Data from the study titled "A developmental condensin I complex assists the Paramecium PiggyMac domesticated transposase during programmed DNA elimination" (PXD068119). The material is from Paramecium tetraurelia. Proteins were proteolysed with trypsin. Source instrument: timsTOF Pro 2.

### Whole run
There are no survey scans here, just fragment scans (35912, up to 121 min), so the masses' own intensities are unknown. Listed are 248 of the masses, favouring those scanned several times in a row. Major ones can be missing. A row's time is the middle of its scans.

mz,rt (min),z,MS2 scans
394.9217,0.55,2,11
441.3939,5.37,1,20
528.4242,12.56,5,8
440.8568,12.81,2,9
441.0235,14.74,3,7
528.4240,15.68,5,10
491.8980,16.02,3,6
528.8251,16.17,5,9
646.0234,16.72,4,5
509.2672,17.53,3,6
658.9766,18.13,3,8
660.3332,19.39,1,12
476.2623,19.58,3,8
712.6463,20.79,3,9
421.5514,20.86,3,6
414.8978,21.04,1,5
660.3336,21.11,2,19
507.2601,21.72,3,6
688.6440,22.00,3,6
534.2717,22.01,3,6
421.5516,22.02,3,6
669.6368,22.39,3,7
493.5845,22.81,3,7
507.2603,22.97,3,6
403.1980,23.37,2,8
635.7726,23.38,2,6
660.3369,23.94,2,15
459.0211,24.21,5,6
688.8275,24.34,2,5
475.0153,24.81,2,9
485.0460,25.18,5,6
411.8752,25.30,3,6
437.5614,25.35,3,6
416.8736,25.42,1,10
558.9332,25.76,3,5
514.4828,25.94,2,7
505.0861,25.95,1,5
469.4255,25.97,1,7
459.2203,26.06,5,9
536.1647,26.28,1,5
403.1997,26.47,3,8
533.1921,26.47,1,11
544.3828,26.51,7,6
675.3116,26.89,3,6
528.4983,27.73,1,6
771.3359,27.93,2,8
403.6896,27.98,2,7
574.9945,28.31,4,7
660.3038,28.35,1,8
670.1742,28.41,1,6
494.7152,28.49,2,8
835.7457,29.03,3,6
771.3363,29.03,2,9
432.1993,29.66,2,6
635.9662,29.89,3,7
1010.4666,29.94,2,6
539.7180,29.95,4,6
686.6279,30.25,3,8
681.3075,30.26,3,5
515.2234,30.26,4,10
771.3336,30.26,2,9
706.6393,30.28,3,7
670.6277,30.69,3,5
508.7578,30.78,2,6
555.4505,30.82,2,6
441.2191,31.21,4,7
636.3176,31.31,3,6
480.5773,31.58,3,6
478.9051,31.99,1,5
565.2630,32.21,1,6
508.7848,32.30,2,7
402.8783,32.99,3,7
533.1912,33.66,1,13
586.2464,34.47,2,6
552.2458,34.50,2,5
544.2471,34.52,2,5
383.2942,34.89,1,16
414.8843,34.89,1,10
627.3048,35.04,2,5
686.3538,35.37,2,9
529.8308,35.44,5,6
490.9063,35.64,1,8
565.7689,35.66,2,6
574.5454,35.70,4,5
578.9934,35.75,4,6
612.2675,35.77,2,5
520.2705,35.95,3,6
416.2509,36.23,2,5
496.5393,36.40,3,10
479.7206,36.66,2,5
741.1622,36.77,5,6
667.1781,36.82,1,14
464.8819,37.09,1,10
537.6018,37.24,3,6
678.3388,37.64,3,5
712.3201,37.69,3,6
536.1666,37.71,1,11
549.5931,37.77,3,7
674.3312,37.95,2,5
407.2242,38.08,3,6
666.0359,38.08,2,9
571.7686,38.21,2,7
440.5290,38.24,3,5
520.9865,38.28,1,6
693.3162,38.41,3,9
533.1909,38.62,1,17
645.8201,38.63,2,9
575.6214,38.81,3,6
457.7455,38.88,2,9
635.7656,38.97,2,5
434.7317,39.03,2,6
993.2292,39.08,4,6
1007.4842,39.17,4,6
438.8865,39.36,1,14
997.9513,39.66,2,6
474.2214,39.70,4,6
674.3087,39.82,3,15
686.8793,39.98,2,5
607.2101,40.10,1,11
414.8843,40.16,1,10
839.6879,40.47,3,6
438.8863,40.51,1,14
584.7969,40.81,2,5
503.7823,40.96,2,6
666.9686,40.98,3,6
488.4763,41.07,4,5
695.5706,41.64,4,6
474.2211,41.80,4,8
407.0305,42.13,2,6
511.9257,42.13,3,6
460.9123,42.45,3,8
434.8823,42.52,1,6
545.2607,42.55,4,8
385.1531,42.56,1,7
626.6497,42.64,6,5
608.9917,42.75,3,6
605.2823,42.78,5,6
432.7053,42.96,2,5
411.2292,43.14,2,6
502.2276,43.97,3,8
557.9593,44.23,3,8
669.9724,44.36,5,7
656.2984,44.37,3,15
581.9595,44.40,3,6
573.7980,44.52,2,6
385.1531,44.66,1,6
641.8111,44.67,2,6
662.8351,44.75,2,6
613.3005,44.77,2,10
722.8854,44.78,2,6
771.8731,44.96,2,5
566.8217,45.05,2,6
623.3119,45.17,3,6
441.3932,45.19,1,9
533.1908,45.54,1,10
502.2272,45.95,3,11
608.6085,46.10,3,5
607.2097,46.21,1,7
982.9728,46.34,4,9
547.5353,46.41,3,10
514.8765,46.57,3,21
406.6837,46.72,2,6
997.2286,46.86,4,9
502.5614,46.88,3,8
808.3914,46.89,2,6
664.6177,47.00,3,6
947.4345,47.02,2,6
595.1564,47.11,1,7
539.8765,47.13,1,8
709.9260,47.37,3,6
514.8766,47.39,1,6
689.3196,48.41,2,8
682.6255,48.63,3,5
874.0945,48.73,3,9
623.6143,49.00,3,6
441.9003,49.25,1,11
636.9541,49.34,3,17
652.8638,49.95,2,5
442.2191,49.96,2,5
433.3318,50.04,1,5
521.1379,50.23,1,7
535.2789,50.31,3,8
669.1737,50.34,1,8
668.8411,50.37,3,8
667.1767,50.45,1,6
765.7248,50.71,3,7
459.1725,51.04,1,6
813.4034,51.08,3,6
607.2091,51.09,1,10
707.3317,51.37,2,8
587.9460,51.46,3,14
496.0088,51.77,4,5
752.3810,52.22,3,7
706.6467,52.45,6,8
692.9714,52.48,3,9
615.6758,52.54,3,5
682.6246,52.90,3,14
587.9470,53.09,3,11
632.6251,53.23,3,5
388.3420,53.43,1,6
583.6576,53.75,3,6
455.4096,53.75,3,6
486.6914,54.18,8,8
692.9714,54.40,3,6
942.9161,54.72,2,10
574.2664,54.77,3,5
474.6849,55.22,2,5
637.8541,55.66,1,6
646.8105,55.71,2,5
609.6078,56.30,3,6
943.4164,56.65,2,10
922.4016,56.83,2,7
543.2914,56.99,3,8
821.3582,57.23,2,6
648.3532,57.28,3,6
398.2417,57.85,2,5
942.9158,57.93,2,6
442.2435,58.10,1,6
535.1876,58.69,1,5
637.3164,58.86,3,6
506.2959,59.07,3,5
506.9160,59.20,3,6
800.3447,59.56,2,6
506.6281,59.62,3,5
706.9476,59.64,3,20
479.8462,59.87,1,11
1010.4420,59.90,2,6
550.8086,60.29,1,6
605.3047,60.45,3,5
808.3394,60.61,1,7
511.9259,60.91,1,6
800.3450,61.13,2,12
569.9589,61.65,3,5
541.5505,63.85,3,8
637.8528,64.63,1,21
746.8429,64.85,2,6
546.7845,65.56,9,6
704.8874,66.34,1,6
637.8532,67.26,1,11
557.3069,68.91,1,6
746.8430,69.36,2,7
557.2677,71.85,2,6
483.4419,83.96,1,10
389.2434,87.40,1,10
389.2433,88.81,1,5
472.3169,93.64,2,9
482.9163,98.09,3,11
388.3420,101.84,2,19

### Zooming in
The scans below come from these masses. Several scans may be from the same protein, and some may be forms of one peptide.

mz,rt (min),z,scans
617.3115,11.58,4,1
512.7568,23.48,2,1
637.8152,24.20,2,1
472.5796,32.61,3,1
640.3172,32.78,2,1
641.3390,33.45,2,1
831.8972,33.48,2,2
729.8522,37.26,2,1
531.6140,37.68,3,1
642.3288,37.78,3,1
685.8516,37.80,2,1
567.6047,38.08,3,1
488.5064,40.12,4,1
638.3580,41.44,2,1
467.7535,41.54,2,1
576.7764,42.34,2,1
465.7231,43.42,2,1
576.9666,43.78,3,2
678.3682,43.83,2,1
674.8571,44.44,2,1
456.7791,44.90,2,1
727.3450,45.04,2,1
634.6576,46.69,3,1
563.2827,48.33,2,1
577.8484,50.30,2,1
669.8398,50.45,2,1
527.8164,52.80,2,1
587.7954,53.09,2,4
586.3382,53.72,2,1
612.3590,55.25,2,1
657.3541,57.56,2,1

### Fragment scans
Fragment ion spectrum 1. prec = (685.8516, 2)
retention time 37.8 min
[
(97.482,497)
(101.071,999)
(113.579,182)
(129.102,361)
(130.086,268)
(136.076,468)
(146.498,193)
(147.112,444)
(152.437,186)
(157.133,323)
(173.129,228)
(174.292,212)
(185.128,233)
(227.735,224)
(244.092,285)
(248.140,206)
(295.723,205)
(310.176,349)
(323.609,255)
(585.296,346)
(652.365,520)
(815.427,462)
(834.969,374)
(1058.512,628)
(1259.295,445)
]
Explained peaks:
147.112,y1 +K
310.176,y2 +Y
652.365,y5 +TQI
815.427,y6 +Y
1058.512,y8 +DQ
185.128,b2 +IA
129.102,y1-H2O
130.086,y1-NH3
157.133,a2
244.092,int. QD
101.071,imm(Q)
136.076,imm(Y)
Ranking:
1. IAQDQYTQIYK [99%]

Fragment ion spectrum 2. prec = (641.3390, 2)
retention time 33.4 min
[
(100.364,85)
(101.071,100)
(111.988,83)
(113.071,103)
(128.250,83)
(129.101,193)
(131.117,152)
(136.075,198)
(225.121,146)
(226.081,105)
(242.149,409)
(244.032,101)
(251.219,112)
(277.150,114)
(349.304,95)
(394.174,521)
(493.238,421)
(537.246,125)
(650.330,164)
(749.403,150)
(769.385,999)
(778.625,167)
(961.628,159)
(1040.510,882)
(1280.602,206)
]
Explained peaks:
537.246,y5
650.330,y6 +I
749.403,y7 +V
1040.510,y9 +YQ
242.149,b2 +IQ
129.101,y1-H2O
225.121,b2-NH3
101.071,imm(Q)
136.075,imm(Y)
Ranking:
1. IQYQVIESSSK [90%]

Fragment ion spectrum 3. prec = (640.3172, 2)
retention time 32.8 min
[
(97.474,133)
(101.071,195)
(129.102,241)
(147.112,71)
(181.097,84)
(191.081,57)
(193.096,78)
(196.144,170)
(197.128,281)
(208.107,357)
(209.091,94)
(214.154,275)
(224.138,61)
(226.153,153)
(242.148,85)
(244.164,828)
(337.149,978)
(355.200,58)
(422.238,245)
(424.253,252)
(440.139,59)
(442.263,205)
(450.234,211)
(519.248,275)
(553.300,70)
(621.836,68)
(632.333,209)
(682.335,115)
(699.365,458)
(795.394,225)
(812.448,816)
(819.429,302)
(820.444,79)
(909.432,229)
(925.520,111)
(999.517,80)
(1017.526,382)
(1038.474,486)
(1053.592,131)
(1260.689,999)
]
Explained peaks:
519.248,y4
632.333,y5 +I
795.394,y6 +Y
909.432,y7 +N
1038.474,y8 +E
242.148,b2 +QI
224.138,b2-H2O
101.071,a1
214.154,a2
Ranking:
1. QIENYIQSER [99%]

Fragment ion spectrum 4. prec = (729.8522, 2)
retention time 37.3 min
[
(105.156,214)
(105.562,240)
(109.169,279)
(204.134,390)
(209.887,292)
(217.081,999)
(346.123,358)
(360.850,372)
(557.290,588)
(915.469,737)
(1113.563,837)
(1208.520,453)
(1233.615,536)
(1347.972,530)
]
Explained peaks:
204.134,y2 +GK
915.469,y9
1113.563,y11 +PT
557.290,y11²⁺
217.081,b2 +TD
346.123,b3 +E
Ranking:
1. TDEPTGEPESLVGK [90%]

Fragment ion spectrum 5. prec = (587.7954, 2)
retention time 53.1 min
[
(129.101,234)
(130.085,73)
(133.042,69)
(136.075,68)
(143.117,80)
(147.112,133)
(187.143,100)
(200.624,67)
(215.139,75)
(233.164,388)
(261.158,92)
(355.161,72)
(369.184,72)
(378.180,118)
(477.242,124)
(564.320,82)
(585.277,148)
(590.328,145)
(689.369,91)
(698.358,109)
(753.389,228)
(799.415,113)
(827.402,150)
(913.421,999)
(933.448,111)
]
Explained peaks:
147.112,y1 +K
378.180,y3 +C(+57.02)A
477.242,y4 +V
590.328,y5 +I
753.389,y6 +Y
913.421,y7 +C(+57.02)
261.158,b2 +LF
129.101,y1-H2O
130.085,y1-NH3
233.164,a2
133.042,imm(C(cam))
136.075,imm(Y)
Ranking:
1. LFC(+57.02)YIVC(+57.02)AK picked at isotope +1 [99%]

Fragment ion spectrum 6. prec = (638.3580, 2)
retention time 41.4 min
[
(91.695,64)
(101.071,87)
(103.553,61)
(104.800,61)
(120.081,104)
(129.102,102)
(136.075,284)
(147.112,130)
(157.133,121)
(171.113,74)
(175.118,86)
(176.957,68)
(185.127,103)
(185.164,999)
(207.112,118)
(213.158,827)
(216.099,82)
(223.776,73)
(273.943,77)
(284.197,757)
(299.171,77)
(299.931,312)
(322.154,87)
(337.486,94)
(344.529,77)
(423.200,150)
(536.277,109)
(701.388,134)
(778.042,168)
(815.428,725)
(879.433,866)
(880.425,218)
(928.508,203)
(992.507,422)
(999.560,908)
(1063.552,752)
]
Explained peaks:
175.118,y1 +R
322.154,y2 +M(+15.99)
423.200,y3 +T
536.277,y4 +L
879.433,y7 +NQT
992.507,y8 +I
1063.552,y9 +A
213.158,b2 +IV
284.197,b3 +A
701.388,y6-CH4SO
815.428,y7-CH4SO
999.560,y9-CH4SO
185.164,a2
157.133,int. AI-CO
171.113,int. VA
185.127,int. AI
299.171,int. AIN
101.071,imm(Q)
Ranking:
1. IVAINQTLTM(+15.99)R [99%]

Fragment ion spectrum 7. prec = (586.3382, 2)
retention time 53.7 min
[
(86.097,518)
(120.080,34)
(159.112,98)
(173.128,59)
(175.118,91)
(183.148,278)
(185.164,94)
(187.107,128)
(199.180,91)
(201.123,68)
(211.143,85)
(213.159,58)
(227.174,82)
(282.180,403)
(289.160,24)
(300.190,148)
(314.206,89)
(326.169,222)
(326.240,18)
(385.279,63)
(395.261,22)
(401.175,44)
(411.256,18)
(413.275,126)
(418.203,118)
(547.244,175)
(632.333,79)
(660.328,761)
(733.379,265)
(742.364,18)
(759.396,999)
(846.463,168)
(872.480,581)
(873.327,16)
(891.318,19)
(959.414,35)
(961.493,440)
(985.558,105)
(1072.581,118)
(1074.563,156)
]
Explained peaks:
175.118,y1 +R
418.203,y3 +NE
547.244,y4 +E
660.328,y5 +I
759.396,y6 +V
872.480,y7 +L
985.558,y8 +L
187.107,b2 +VS
300.190,b3 +L
413.275,b4 +L
401.175,y3-NH3
742.364,y6-NH3
282.180,b3-H2O
395.261,b4-H2O
159.112,a2
385.279,a4
173.128,int. SL-CO
185.164,int. LV-CO
199.180,int. LL-CO
201.123,int. SL
213.159,int. LV
227.174,int. LL
314.206,int. SLL
326.240,int. LLV
86.097,imm(L/I)
Ranking:
1. VSLLVIENER [99%]

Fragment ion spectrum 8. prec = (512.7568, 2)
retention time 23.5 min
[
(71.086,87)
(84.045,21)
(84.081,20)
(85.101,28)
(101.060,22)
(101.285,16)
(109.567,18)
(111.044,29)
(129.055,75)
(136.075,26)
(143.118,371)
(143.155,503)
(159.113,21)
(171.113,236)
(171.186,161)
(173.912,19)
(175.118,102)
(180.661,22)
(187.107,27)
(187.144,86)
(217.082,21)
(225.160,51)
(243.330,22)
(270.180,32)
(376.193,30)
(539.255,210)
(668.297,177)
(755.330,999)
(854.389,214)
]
Explained peaks:
175.118,y1 +R
376.193,y3 +NS
539.255,y4 +Y
668.297,y5 +E
755.330,y6 +S
854.389,y7 +V
171.113,b2 +GL
270.180,b3 +V
143.118,a2
159.113,int. VS-CO
187.107,int. VS
217.082,int. SE
84.045,imm(E-H2O)
136.075,imm(Y)
Ranking:
1. GLVSEYNSR [99%]

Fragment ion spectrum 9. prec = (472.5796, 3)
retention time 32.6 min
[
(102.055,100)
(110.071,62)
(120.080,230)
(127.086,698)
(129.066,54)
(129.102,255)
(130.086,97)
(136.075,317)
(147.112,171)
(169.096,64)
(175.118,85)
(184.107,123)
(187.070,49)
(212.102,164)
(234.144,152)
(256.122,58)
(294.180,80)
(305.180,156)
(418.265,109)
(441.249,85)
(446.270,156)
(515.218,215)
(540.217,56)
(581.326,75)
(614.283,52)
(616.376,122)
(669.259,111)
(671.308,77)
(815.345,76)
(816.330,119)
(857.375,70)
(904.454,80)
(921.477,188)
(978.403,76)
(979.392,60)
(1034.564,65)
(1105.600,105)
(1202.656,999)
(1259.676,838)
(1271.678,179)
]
Explained peaks:
175.118,y1 +R
446.270,y4 +SLA
616.376,y6 +GI
515.218,b5
614.283,b6 +V
671.308,b7 +G
857.375,b9 +EG
102.055,imm(E)
Ranking:
1. RGDADVGEGISLAR [90%]

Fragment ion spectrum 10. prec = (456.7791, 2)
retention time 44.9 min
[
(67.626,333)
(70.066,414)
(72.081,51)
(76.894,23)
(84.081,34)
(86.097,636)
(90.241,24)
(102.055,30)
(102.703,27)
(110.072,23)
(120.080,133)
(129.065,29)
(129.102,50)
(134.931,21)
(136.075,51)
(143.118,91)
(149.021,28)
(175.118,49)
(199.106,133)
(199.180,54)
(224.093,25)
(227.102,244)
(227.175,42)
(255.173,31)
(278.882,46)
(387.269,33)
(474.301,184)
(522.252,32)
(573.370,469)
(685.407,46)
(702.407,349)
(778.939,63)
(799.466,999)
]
Explained peaks:
175.118,y1 +R
387.269,y3 +VL
474.301,y4 +S
573.370,y5 +V
702.407,y6 +E
799.466,y7 +P
199.106,int. PE-CO
227.102,int. PE
70.066,imm(P)
72.081,imm(V)
86.097,imm(L/I)
102.055,imm(E)
Ranking:
1. IPEVSVLR [99%]

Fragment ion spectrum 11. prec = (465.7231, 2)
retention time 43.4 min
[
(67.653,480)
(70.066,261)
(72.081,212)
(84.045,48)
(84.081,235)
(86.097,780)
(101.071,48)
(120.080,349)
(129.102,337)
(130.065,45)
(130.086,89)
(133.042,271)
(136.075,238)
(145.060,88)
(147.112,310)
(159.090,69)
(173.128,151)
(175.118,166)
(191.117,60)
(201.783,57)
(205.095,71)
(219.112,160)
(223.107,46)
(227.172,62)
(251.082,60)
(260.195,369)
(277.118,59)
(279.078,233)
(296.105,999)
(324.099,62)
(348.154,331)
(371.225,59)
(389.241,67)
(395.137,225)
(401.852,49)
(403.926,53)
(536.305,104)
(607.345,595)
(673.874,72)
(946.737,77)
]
Explained peaks:
147.112,y1 +K
260.195,y2 +L
389.241,y3 +E
536.305,y4 +F
607.345,y5 +A
324.099,b2 +C(+57.02)Y
395.137,b3 +A
129.102,y1-H2O
130.086,y1-NH3
371.225,y3-H2O
133.042,a1
296.105,a2
191.117,int. AF-CO
219.112,int. AF
277.118,int. FE
348.154,int. AFE
84.045,imm(E-H2O)
84.081,imm(K-NH3)
86.097,imm(L/I)
120.080,imm(F)
136.075,imm(Y)
Ranking:
1. C(+57.02)YAFELK [95%]

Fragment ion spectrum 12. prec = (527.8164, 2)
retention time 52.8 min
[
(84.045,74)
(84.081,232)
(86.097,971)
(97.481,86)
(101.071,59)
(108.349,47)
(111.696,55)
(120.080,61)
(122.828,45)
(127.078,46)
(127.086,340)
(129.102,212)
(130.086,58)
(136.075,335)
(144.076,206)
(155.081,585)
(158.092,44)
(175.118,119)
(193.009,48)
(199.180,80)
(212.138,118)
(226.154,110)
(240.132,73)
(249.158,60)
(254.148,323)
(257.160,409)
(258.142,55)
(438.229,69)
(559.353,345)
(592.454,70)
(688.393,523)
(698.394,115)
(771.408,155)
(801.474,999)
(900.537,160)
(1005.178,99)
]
Explained peaks:
175.118,y1 +R
559.353,y5
688.393,y6 +E
801.474,y7 +I
900.537,y8 +V
155.081,b2 +GP
254.148,b3 +V
158.092,y1-NH3
127.086,a2
226.154,a3
84.045,imm(E-H2O)
86.097,imm(L/I)
Ranking:
1. GPVIESIIAR [99%]

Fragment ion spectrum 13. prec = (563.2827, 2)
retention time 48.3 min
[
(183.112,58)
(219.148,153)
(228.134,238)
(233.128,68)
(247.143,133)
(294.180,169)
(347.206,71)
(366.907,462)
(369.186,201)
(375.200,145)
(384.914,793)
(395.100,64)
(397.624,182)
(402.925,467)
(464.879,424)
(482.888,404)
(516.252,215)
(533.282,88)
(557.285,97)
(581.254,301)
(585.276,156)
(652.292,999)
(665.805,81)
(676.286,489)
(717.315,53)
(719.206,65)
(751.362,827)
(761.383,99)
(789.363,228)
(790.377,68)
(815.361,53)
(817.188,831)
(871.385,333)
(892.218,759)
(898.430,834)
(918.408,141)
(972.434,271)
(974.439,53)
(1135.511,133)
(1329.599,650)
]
Explained peaks:
294.180,y2 +FK
581.254,y5 +GDD
652.292,y6 +A
751.362,y7 +V
898.430,y8 +F
228.134,b3 +AGV
375.200,b4 +F
347.206,a4
Ranking:
1. AGVFVAGDDFK [99%]

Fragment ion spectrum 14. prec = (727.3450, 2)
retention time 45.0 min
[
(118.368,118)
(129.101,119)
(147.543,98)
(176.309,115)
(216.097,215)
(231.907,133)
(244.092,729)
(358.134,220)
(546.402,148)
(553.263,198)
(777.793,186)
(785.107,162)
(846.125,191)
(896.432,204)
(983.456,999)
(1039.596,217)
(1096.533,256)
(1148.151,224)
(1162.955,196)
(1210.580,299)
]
Explained peaks:
553.263,y4
896.432,y7 +ETL
983.456,y8 +S
1096.533,y9 +L
1210.580,y10 +N
244.092,b2 +NE
358.134,b3 +N
129.101,y1-H2O
216.097,a2
Ranking:
1. NENLSETLENYK [90%]

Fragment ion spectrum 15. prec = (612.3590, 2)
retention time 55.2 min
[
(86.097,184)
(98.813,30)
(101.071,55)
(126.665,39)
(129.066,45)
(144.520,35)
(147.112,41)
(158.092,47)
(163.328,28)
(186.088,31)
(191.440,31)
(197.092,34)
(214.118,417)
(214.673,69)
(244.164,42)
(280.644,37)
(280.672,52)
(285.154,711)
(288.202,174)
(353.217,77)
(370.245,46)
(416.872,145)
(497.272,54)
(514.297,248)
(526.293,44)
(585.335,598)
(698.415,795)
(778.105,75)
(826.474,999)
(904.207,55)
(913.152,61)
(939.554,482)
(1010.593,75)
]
Explained peaks:
288.202,y2 +LR
514.297,y4 +PE
585.335,y5 +A
698.415,y6 +I
826.474,y7 +Q
939.554,y8 +L
1010.593,y9 +A
214.118,b2 +VN
285.154,b3 +A
526.293,b5 +LQ
158.092,y1-NH3
497.272,y4-NH3
197.092,b2-NH3
186.088,int. NA
86.097,imm(L/I)
101.071,imm(Q)
Ranking:
1. VNALQIAPELR [99%]

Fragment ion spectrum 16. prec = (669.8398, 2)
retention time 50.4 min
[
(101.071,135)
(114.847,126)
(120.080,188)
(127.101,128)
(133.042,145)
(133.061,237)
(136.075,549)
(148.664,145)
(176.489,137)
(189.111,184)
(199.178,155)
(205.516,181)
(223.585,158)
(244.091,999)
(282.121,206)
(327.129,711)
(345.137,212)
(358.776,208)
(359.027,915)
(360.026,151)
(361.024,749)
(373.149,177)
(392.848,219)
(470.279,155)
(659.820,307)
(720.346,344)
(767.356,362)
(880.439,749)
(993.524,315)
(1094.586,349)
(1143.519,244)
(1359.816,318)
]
Explained peaks:
767.356,y6
880.439,y7 +I
993.524,y8 +L
1094.586,y9 +T
244.091,b2 +DQ
345.137,b3 +T
327.129,b3-H2O
101.071,imm(Q)
136.075,imm(Y)
Ranking:
1. DQTLIDYENVK picked at isotope +1 [60%]

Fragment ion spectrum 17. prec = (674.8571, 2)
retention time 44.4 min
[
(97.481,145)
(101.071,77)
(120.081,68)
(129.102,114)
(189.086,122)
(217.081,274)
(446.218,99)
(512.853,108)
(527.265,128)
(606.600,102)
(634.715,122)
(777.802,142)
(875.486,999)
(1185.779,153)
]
Explained peaks:
875.486,y8
217.081,b2 +SE
189.086,a2
Ranking:
1. SESGITTINALSR [60%]

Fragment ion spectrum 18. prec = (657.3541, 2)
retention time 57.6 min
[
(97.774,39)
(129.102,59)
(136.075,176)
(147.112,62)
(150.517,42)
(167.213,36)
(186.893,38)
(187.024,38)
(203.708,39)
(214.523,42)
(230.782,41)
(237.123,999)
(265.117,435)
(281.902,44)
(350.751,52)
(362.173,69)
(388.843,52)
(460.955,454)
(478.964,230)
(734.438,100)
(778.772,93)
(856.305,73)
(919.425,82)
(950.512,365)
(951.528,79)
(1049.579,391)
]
Explained peaks:
147.112,y1 +K
734.438,y6
950.512,y8 +DT
1049.579,y9 +V
265.117,b2 +TY
129.102,y1-H2O
237.123,a2
136.075,imm(Y)
Ranking:
1. TYVDTPYTILK [90%]

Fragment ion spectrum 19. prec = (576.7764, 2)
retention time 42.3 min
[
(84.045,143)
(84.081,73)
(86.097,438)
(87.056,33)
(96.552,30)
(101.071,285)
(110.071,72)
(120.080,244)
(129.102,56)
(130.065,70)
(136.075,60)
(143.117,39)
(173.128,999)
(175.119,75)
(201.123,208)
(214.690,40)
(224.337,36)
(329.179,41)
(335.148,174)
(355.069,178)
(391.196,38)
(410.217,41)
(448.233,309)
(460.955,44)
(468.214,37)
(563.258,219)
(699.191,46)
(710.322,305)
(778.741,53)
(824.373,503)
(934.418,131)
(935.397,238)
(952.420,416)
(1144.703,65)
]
Explained peaks:
175.119,y1 +R
335.148,y2 +C(+57.02)
448.233,y3 +I
563.258,y4 +D
710.322,y5 +F
824.373,y6 +N
952.420,y7 +Q
201.123,b2 +SI
329.179,b3 +Q
934.418,y7-H2O
935.397,y7-NH3
173.128,a2
84.045,imm(Q-NH3)
86.097,imm(L/I)
87.056,imm(N)
101.071,imm(Q)
120.080,imm(F)
Ranking:
1. SIQNFDIC(+57.02)R [99%]

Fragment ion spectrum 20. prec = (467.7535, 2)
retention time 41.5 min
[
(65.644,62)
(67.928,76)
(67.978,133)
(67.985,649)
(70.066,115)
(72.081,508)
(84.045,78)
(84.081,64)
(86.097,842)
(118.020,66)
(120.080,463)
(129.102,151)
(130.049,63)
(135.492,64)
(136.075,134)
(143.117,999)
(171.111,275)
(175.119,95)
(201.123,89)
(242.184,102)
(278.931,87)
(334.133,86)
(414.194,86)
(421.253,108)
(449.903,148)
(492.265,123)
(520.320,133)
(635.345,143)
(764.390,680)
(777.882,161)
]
Explained peaks:
175.119,y1 +R
421.253,y3 +FV
520.320,y4 +V
635.345,y5 +D
764.390,y6 +E
171.111,b2 +AV
143.117,a2
72.081,imm(V)
84.045,imm(E-H2O)
120.080,imm(F)
Ranking:
1. AVEDVFVR [90%]

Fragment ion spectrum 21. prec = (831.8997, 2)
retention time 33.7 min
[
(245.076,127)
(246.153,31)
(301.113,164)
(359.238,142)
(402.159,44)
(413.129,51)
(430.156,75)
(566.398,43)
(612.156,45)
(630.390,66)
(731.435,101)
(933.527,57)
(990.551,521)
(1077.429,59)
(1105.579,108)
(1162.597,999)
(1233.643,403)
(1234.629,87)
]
Explained peaks:
246.153,y2 +AR
359.238,y3 +L
630.390,y6 +ATV
731.435,y7 +T
933.527,y9 +TT
990.551,y10 +G
1105.579,y11 +D
1162.597,y12 +G
1233.643,y13 +A
301.113,b3 +AND
430.156,b4 +E
413.129,b4-NH3
402.159,a4
245.076,int. DE
Ranking:
1. ANDEAGDGTTTATVLAR [99%]

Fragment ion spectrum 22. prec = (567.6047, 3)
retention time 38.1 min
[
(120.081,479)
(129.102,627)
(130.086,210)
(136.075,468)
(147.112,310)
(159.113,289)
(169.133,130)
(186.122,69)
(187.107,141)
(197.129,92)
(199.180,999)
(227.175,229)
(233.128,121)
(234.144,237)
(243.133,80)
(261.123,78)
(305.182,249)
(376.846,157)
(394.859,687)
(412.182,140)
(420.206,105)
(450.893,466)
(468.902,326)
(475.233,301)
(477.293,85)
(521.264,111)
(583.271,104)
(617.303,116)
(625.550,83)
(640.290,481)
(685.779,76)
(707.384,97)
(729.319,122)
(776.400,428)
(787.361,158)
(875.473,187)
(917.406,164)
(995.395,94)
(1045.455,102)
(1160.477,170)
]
Explained peaks:
147.112,y1 +K
234.144,y2 +S
305.182,y3 +A
420.206,y4 +D
583.271,y5 +Y
640.290,y6 +G
787.361,y7 +F
1045.455,y9 +EE
1160.477,y10 +D
227.175,b2 +LL
129.102,y1-H2O
130.086,y1-NH3
199.180,a2
186.122,int. GK
243.133,int. LE
120.081,imm(F)
136.075,imm(Y)
Ranking:
1. LLEGKDEEFGYDASK [99%]

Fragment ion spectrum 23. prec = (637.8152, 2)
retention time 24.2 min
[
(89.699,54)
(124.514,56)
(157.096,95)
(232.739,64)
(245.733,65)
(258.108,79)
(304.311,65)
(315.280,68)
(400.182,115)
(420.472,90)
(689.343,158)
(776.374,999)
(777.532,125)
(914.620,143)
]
Explained peaks:
689.343,y6
776.374,y7 +S
157.096,b2 +VG
400.182,b4 +EN
Ranking:
1. VGENVSADDQIK [90%]

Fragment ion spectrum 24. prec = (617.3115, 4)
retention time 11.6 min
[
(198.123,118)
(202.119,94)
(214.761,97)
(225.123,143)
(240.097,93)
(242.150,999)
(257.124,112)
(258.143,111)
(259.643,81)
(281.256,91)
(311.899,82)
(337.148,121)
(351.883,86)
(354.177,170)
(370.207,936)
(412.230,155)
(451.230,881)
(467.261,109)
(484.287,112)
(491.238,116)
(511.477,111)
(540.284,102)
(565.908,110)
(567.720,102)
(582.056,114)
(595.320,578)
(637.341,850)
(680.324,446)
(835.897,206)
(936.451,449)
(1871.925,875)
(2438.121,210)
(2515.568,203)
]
Explained peaks:
412.230,y3 +HQK
540.284,y4 +Q
637.341,y5 +P
680.324,y11²⁺
1871.925,y16
936.451,y16²⁺
242.150,b2 +IQ
370.207,b3 +Q
467.261,b4 +P
595.320,b5 +Q
258.143,y2-NH3
835.897,y14-NH3²⁺
225.123,b2-NH3
257.124,int. QQ
354.177,int. QQP
451.230,int. QPQP
491.238,int. QPQH
Ranking:
1. IQQPQPSQTVSNHQQQPQHQK [90%]

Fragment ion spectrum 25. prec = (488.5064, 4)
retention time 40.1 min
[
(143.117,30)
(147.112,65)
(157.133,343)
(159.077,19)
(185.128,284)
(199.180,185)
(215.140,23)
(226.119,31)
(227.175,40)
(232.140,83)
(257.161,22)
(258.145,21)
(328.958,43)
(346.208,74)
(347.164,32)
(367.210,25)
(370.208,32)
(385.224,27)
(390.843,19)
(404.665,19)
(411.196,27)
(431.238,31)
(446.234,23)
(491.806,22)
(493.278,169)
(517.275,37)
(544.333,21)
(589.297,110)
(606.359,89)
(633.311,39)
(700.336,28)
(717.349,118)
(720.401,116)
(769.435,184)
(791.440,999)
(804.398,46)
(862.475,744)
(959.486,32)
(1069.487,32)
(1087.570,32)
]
Explained peaks:
147.112,y1 +K
431.238,y3 +HF
544.333,y4 +I
769.435,y6 +PQ
385.224,y6²⁺
1069.487,b9
367.210,b3-NH3
232.140,b4-H2O²⁺
411.196,b7-H2O²⁺
Ranking:
1. QVRPNEDETLPQIHFK [90%]

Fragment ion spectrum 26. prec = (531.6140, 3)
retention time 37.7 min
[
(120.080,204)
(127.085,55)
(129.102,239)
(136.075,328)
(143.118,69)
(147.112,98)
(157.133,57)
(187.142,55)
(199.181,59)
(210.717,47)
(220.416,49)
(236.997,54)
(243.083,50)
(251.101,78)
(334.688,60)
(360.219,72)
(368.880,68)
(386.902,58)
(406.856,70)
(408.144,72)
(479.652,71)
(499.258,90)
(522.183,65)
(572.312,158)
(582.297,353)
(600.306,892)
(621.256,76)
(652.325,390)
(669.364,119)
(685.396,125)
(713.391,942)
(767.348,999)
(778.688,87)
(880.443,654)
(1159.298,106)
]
Explained peaks:
147.112,y1 +K
360.219,y3 +NV
652.325,y5 +YE
767.348,y6 +D
880.443,y7 +I
499.258,b4
600.306,b5 +T
713.391,b6 +L
129.102,y1-H2O
120.080,b2-NH3²⁺
582.297,b5-H2O
572.312,a5
685.396,a6
522.183,int. DYEN
136.075,imm(Y)
Ranking:
1. VRDQTLIDYENVK [99%]

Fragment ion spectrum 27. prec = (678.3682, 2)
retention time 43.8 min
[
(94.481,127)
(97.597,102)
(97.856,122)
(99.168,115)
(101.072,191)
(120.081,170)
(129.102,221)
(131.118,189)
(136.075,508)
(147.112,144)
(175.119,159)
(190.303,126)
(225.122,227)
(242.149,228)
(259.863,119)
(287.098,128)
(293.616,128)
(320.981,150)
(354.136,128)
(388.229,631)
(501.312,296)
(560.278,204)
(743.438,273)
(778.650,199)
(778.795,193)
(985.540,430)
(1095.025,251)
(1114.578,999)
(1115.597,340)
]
Explained peaks:
388.229,y4
501.312,y5 +I
743.438,y7 +LE
985.540,y9 +NQ
1114.578,y10 +E
242.149,b2 +LQ
225.122,b2-NH3
101.072,imm(Q)
Ranking:
1. LQENQLEIGGRV [90%]

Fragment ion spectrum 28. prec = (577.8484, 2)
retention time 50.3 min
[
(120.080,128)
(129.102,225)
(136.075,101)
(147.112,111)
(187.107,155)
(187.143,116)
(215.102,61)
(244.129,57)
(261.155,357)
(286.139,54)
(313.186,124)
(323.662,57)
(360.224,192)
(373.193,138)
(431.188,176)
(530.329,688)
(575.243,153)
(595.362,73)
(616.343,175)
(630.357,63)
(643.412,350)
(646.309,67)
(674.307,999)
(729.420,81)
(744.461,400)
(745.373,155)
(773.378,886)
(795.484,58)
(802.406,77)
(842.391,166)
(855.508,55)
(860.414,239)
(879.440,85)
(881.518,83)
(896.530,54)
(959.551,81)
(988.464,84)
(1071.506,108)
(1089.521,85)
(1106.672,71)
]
Explained peaks:
147.112,y1 +K
261.155,y3 +GG
616.343,y7
729.420,y8 +L
313.186,b3 +AIQ
129.102,y1-H2O
187.107,y2-NH3
244.129,y3-NH3
Ranking:
1. AIQILGGQIGGK [90%]

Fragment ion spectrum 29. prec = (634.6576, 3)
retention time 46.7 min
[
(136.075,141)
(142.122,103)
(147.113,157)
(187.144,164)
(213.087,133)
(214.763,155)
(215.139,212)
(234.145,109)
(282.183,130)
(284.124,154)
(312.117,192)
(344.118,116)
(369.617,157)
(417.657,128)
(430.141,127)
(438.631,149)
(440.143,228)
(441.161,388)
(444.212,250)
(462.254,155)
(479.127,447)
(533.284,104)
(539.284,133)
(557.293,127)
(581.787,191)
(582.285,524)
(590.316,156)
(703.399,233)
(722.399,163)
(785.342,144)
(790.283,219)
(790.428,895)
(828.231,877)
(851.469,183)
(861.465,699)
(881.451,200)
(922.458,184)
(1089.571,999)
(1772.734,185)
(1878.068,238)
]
Explained peaks:
147.113,y1 +K
234.145,y2 +S
462.254,y4 +DL
590.316,y5 +Q
703.399,y6 +L
790.428,y7 +S
861.465,y8 +A
215.139,b2 +LT
444.212,b4 +ND
557.293,b5 +L
539.284,b5-H2O
187.144,a2
Ranking:
1. LTNDLQNNQASLQDLSK [99%]

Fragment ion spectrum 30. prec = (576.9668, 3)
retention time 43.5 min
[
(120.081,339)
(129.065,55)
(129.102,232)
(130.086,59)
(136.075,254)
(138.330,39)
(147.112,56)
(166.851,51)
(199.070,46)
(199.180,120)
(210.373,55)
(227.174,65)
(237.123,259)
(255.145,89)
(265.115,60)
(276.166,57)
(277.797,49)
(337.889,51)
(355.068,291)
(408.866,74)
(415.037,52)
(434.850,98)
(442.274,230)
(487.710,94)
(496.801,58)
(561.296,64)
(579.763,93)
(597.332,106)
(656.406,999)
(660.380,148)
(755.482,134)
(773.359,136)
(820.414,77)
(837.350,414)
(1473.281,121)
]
Explained peaks: -
Ranking: not identified

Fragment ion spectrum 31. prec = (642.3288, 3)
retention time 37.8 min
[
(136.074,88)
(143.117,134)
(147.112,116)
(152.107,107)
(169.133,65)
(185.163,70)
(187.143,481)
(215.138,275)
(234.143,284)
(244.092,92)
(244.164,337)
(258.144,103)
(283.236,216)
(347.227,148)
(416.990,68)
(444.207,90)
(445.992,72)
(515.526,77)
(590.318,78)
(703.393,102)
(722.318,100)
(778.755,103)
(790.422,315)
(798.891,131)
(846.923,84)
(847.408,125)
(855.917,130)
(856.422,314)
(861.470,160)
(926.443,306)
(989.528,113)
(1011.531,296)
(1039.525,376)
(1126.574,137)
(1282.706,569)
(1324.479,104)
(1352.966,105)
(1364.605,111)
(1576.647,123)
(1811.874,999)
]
Explained peaks:
147.112,y1 +K
234.143,y2 +S
347.227,y3 +L
590.318,y5 +QD
703.393,y6 +L
790.422,y7 +S
861.470,y8 +A
989.528,y9 +Q
1126.574,y10 +H
798.891,y14²⁺
855.917,y15²⁺ +N
1811.874,y16 +T
215.138,b2 +LT
444.207,b4 +ND
846.923,y15-H2O²⁺
847.408,y15-NH3²⁺
187.143,a2
244.092,int. QD
Ranking:
1. LTNDLQNHQASLQDLSK [99%]

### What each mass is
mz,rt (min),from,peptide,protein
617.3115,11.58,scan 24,IQQPQPSQTVSNHQQQPQHQK,Uncharacterized protein (A0BEW9)
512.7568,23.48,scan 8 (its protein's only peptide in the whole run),GLVSEYNSR,"Cytochrome b-c1 complex subunit Rieske, mitochondrial (A0D3T1) (rests on one peptide)"
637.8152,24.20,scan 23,VGENVSADDQIK,Uncharacterized protein (A0CMH0)
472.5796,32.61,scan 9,RGDADVGEGISLAR,Profilin (A0DBH7)
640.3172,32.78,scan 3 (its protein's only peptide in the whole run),QIENYIQSER,Trichocyst matrix protein (A0DUG1) (rests on one peptide)
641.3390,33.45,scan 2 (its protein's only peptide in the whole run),IQYQVIESSSK,Transmembrane protein (A0DLV2) (rests on one peptide)
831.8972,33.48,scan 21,ANDEAGDGTTTATVLAR,"Hsp60, putative (Q3SEA5)"
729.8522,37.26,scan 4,TDEPTGEPESLVGK,Uncharacterized protein (A0BQ90)
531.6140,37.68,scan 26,VRDQTLIDYENVK,Uncharacterized protein (A0CHV3)
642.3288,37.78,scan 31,LTNDLQNHQASLQDLSK,a variant or close relative of Uncharacterized protein (A0CHV3)
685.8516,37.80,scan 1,IAQDQYTQIYK,PtRPB1
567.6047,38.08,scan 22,LLEGKDEEFGYDASK,"Hsp60, putative (Q3SEA5)"
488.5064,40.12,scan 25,QVRPNEDETLPQIHFK,Uncharacterized protein (A0BEW9)
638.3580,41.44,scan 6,IVAINQTLTM(+15.99)R,a variant or close relative of Uncharacterized protein (A0CHV3)
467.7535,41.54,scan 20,AVEDVFVR,PtRPB1
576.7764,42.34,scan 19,SIQNFDIC(+57.02)R,fumarate hydratase (A0CXB5)
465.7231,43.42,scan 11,C(+57.02)YAFELK,"Chromosome undetermined scaffold_87, whole genome shotgun sequence (Q6QF61)"
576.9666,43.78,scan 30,not assigned,-
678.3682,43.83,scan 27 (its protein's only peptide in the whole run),LQENQLEIGGRV,Cardiolipin synthase N-terminal domain-containing protein (A0E9H6) (rests on one peptide)
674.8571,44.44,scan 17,SESGITTINALSR (uncertain),"a variant or close relative of inositol-3-phosphate synthase (A0C1R2), if the peptide is right"
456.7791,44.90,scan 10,IPEVSVLR,PtRPB1
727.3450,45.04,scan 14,NENLSETLENYK,LisH domain-containing protein ARMC9 (A0CWD4)
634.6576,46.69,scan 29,LTNDLQNNQASLQDLSK,Uncharacterized protein (A0CHV3)
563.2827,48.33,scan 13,AGVFVAGDDFK,inositol-3-phosphate synthase (A0C1R2)
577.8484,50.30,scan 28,AIQILGGQIGGK,fumarate hydratase (A0CXB5)
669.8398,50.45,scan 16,DQTLIDYENVK picked at isotope +1 (uncertain),"Uncharacterized protein (A0CHV3), if the peptide is right"
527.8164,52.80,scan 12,GPVIESIIAR,Uncharacterized protein (A0BQ90)
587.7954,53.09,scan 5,LFC(+57.02)YIVC(+57.02)AK picked at isotope +1,a variant or close relative of Uncharacterized protein (A0BEW9)
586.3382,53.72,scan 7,VSLLVIENER,Uncharacterized protein (A0CHV3)
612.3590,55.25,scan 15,VNALQIAPELR,LisH domain-containing protein ARMC9 (A0CWD4)
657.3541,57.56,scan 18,TYVDTPYTILK,PtRPB1

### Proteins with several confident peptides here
- Scans 1, 10, 18 and 20: 4 peptides of DNA-directed RNA polymerase subunit (PtRPB1, Q3SE61). These scans cover residues 253-263, 850-857, 1324-1334 and 1477-1484 of its 1751 residues.
- Scans 4 and 12: 2 peptides of Uncharacterized protein (GSPATT00030936001, A0BQ90). These scans cover residues 27-40 and 581-590 of its 2066 residues.
- Scans 5, 24 and 25: 3 peptides of Uncharacterized protein (GSPATT00028121001, A0BEW9) or of its close relatives.
- Scans 6, 7, 26, 29 and 31: 5 peptides of Uncharacterized protein (GSPATT00038472001, A0CHV3) or of its close relatives. Scan 16 may belong here too.
- Scans 14 and 15: 2 peptides of LisH domain-containing protein ARMC9 (GSPATT00001303001, A0CWD4). These scans cover residues 127-138 and 193-203 of its 482 residues.
- Scans 19 and 28: 2 peptides of fumarate hydratase (GSPATT00011064001, A0CXB5). These scans cover residues 44-52 and 130-141 of its 484 residues.
- Scans 21 and 22: 2 peptides of Hsp60, putative (IBLD0021, Q3SEA5). These scans cover residues 105-121 and 493-507 of its 571 residues.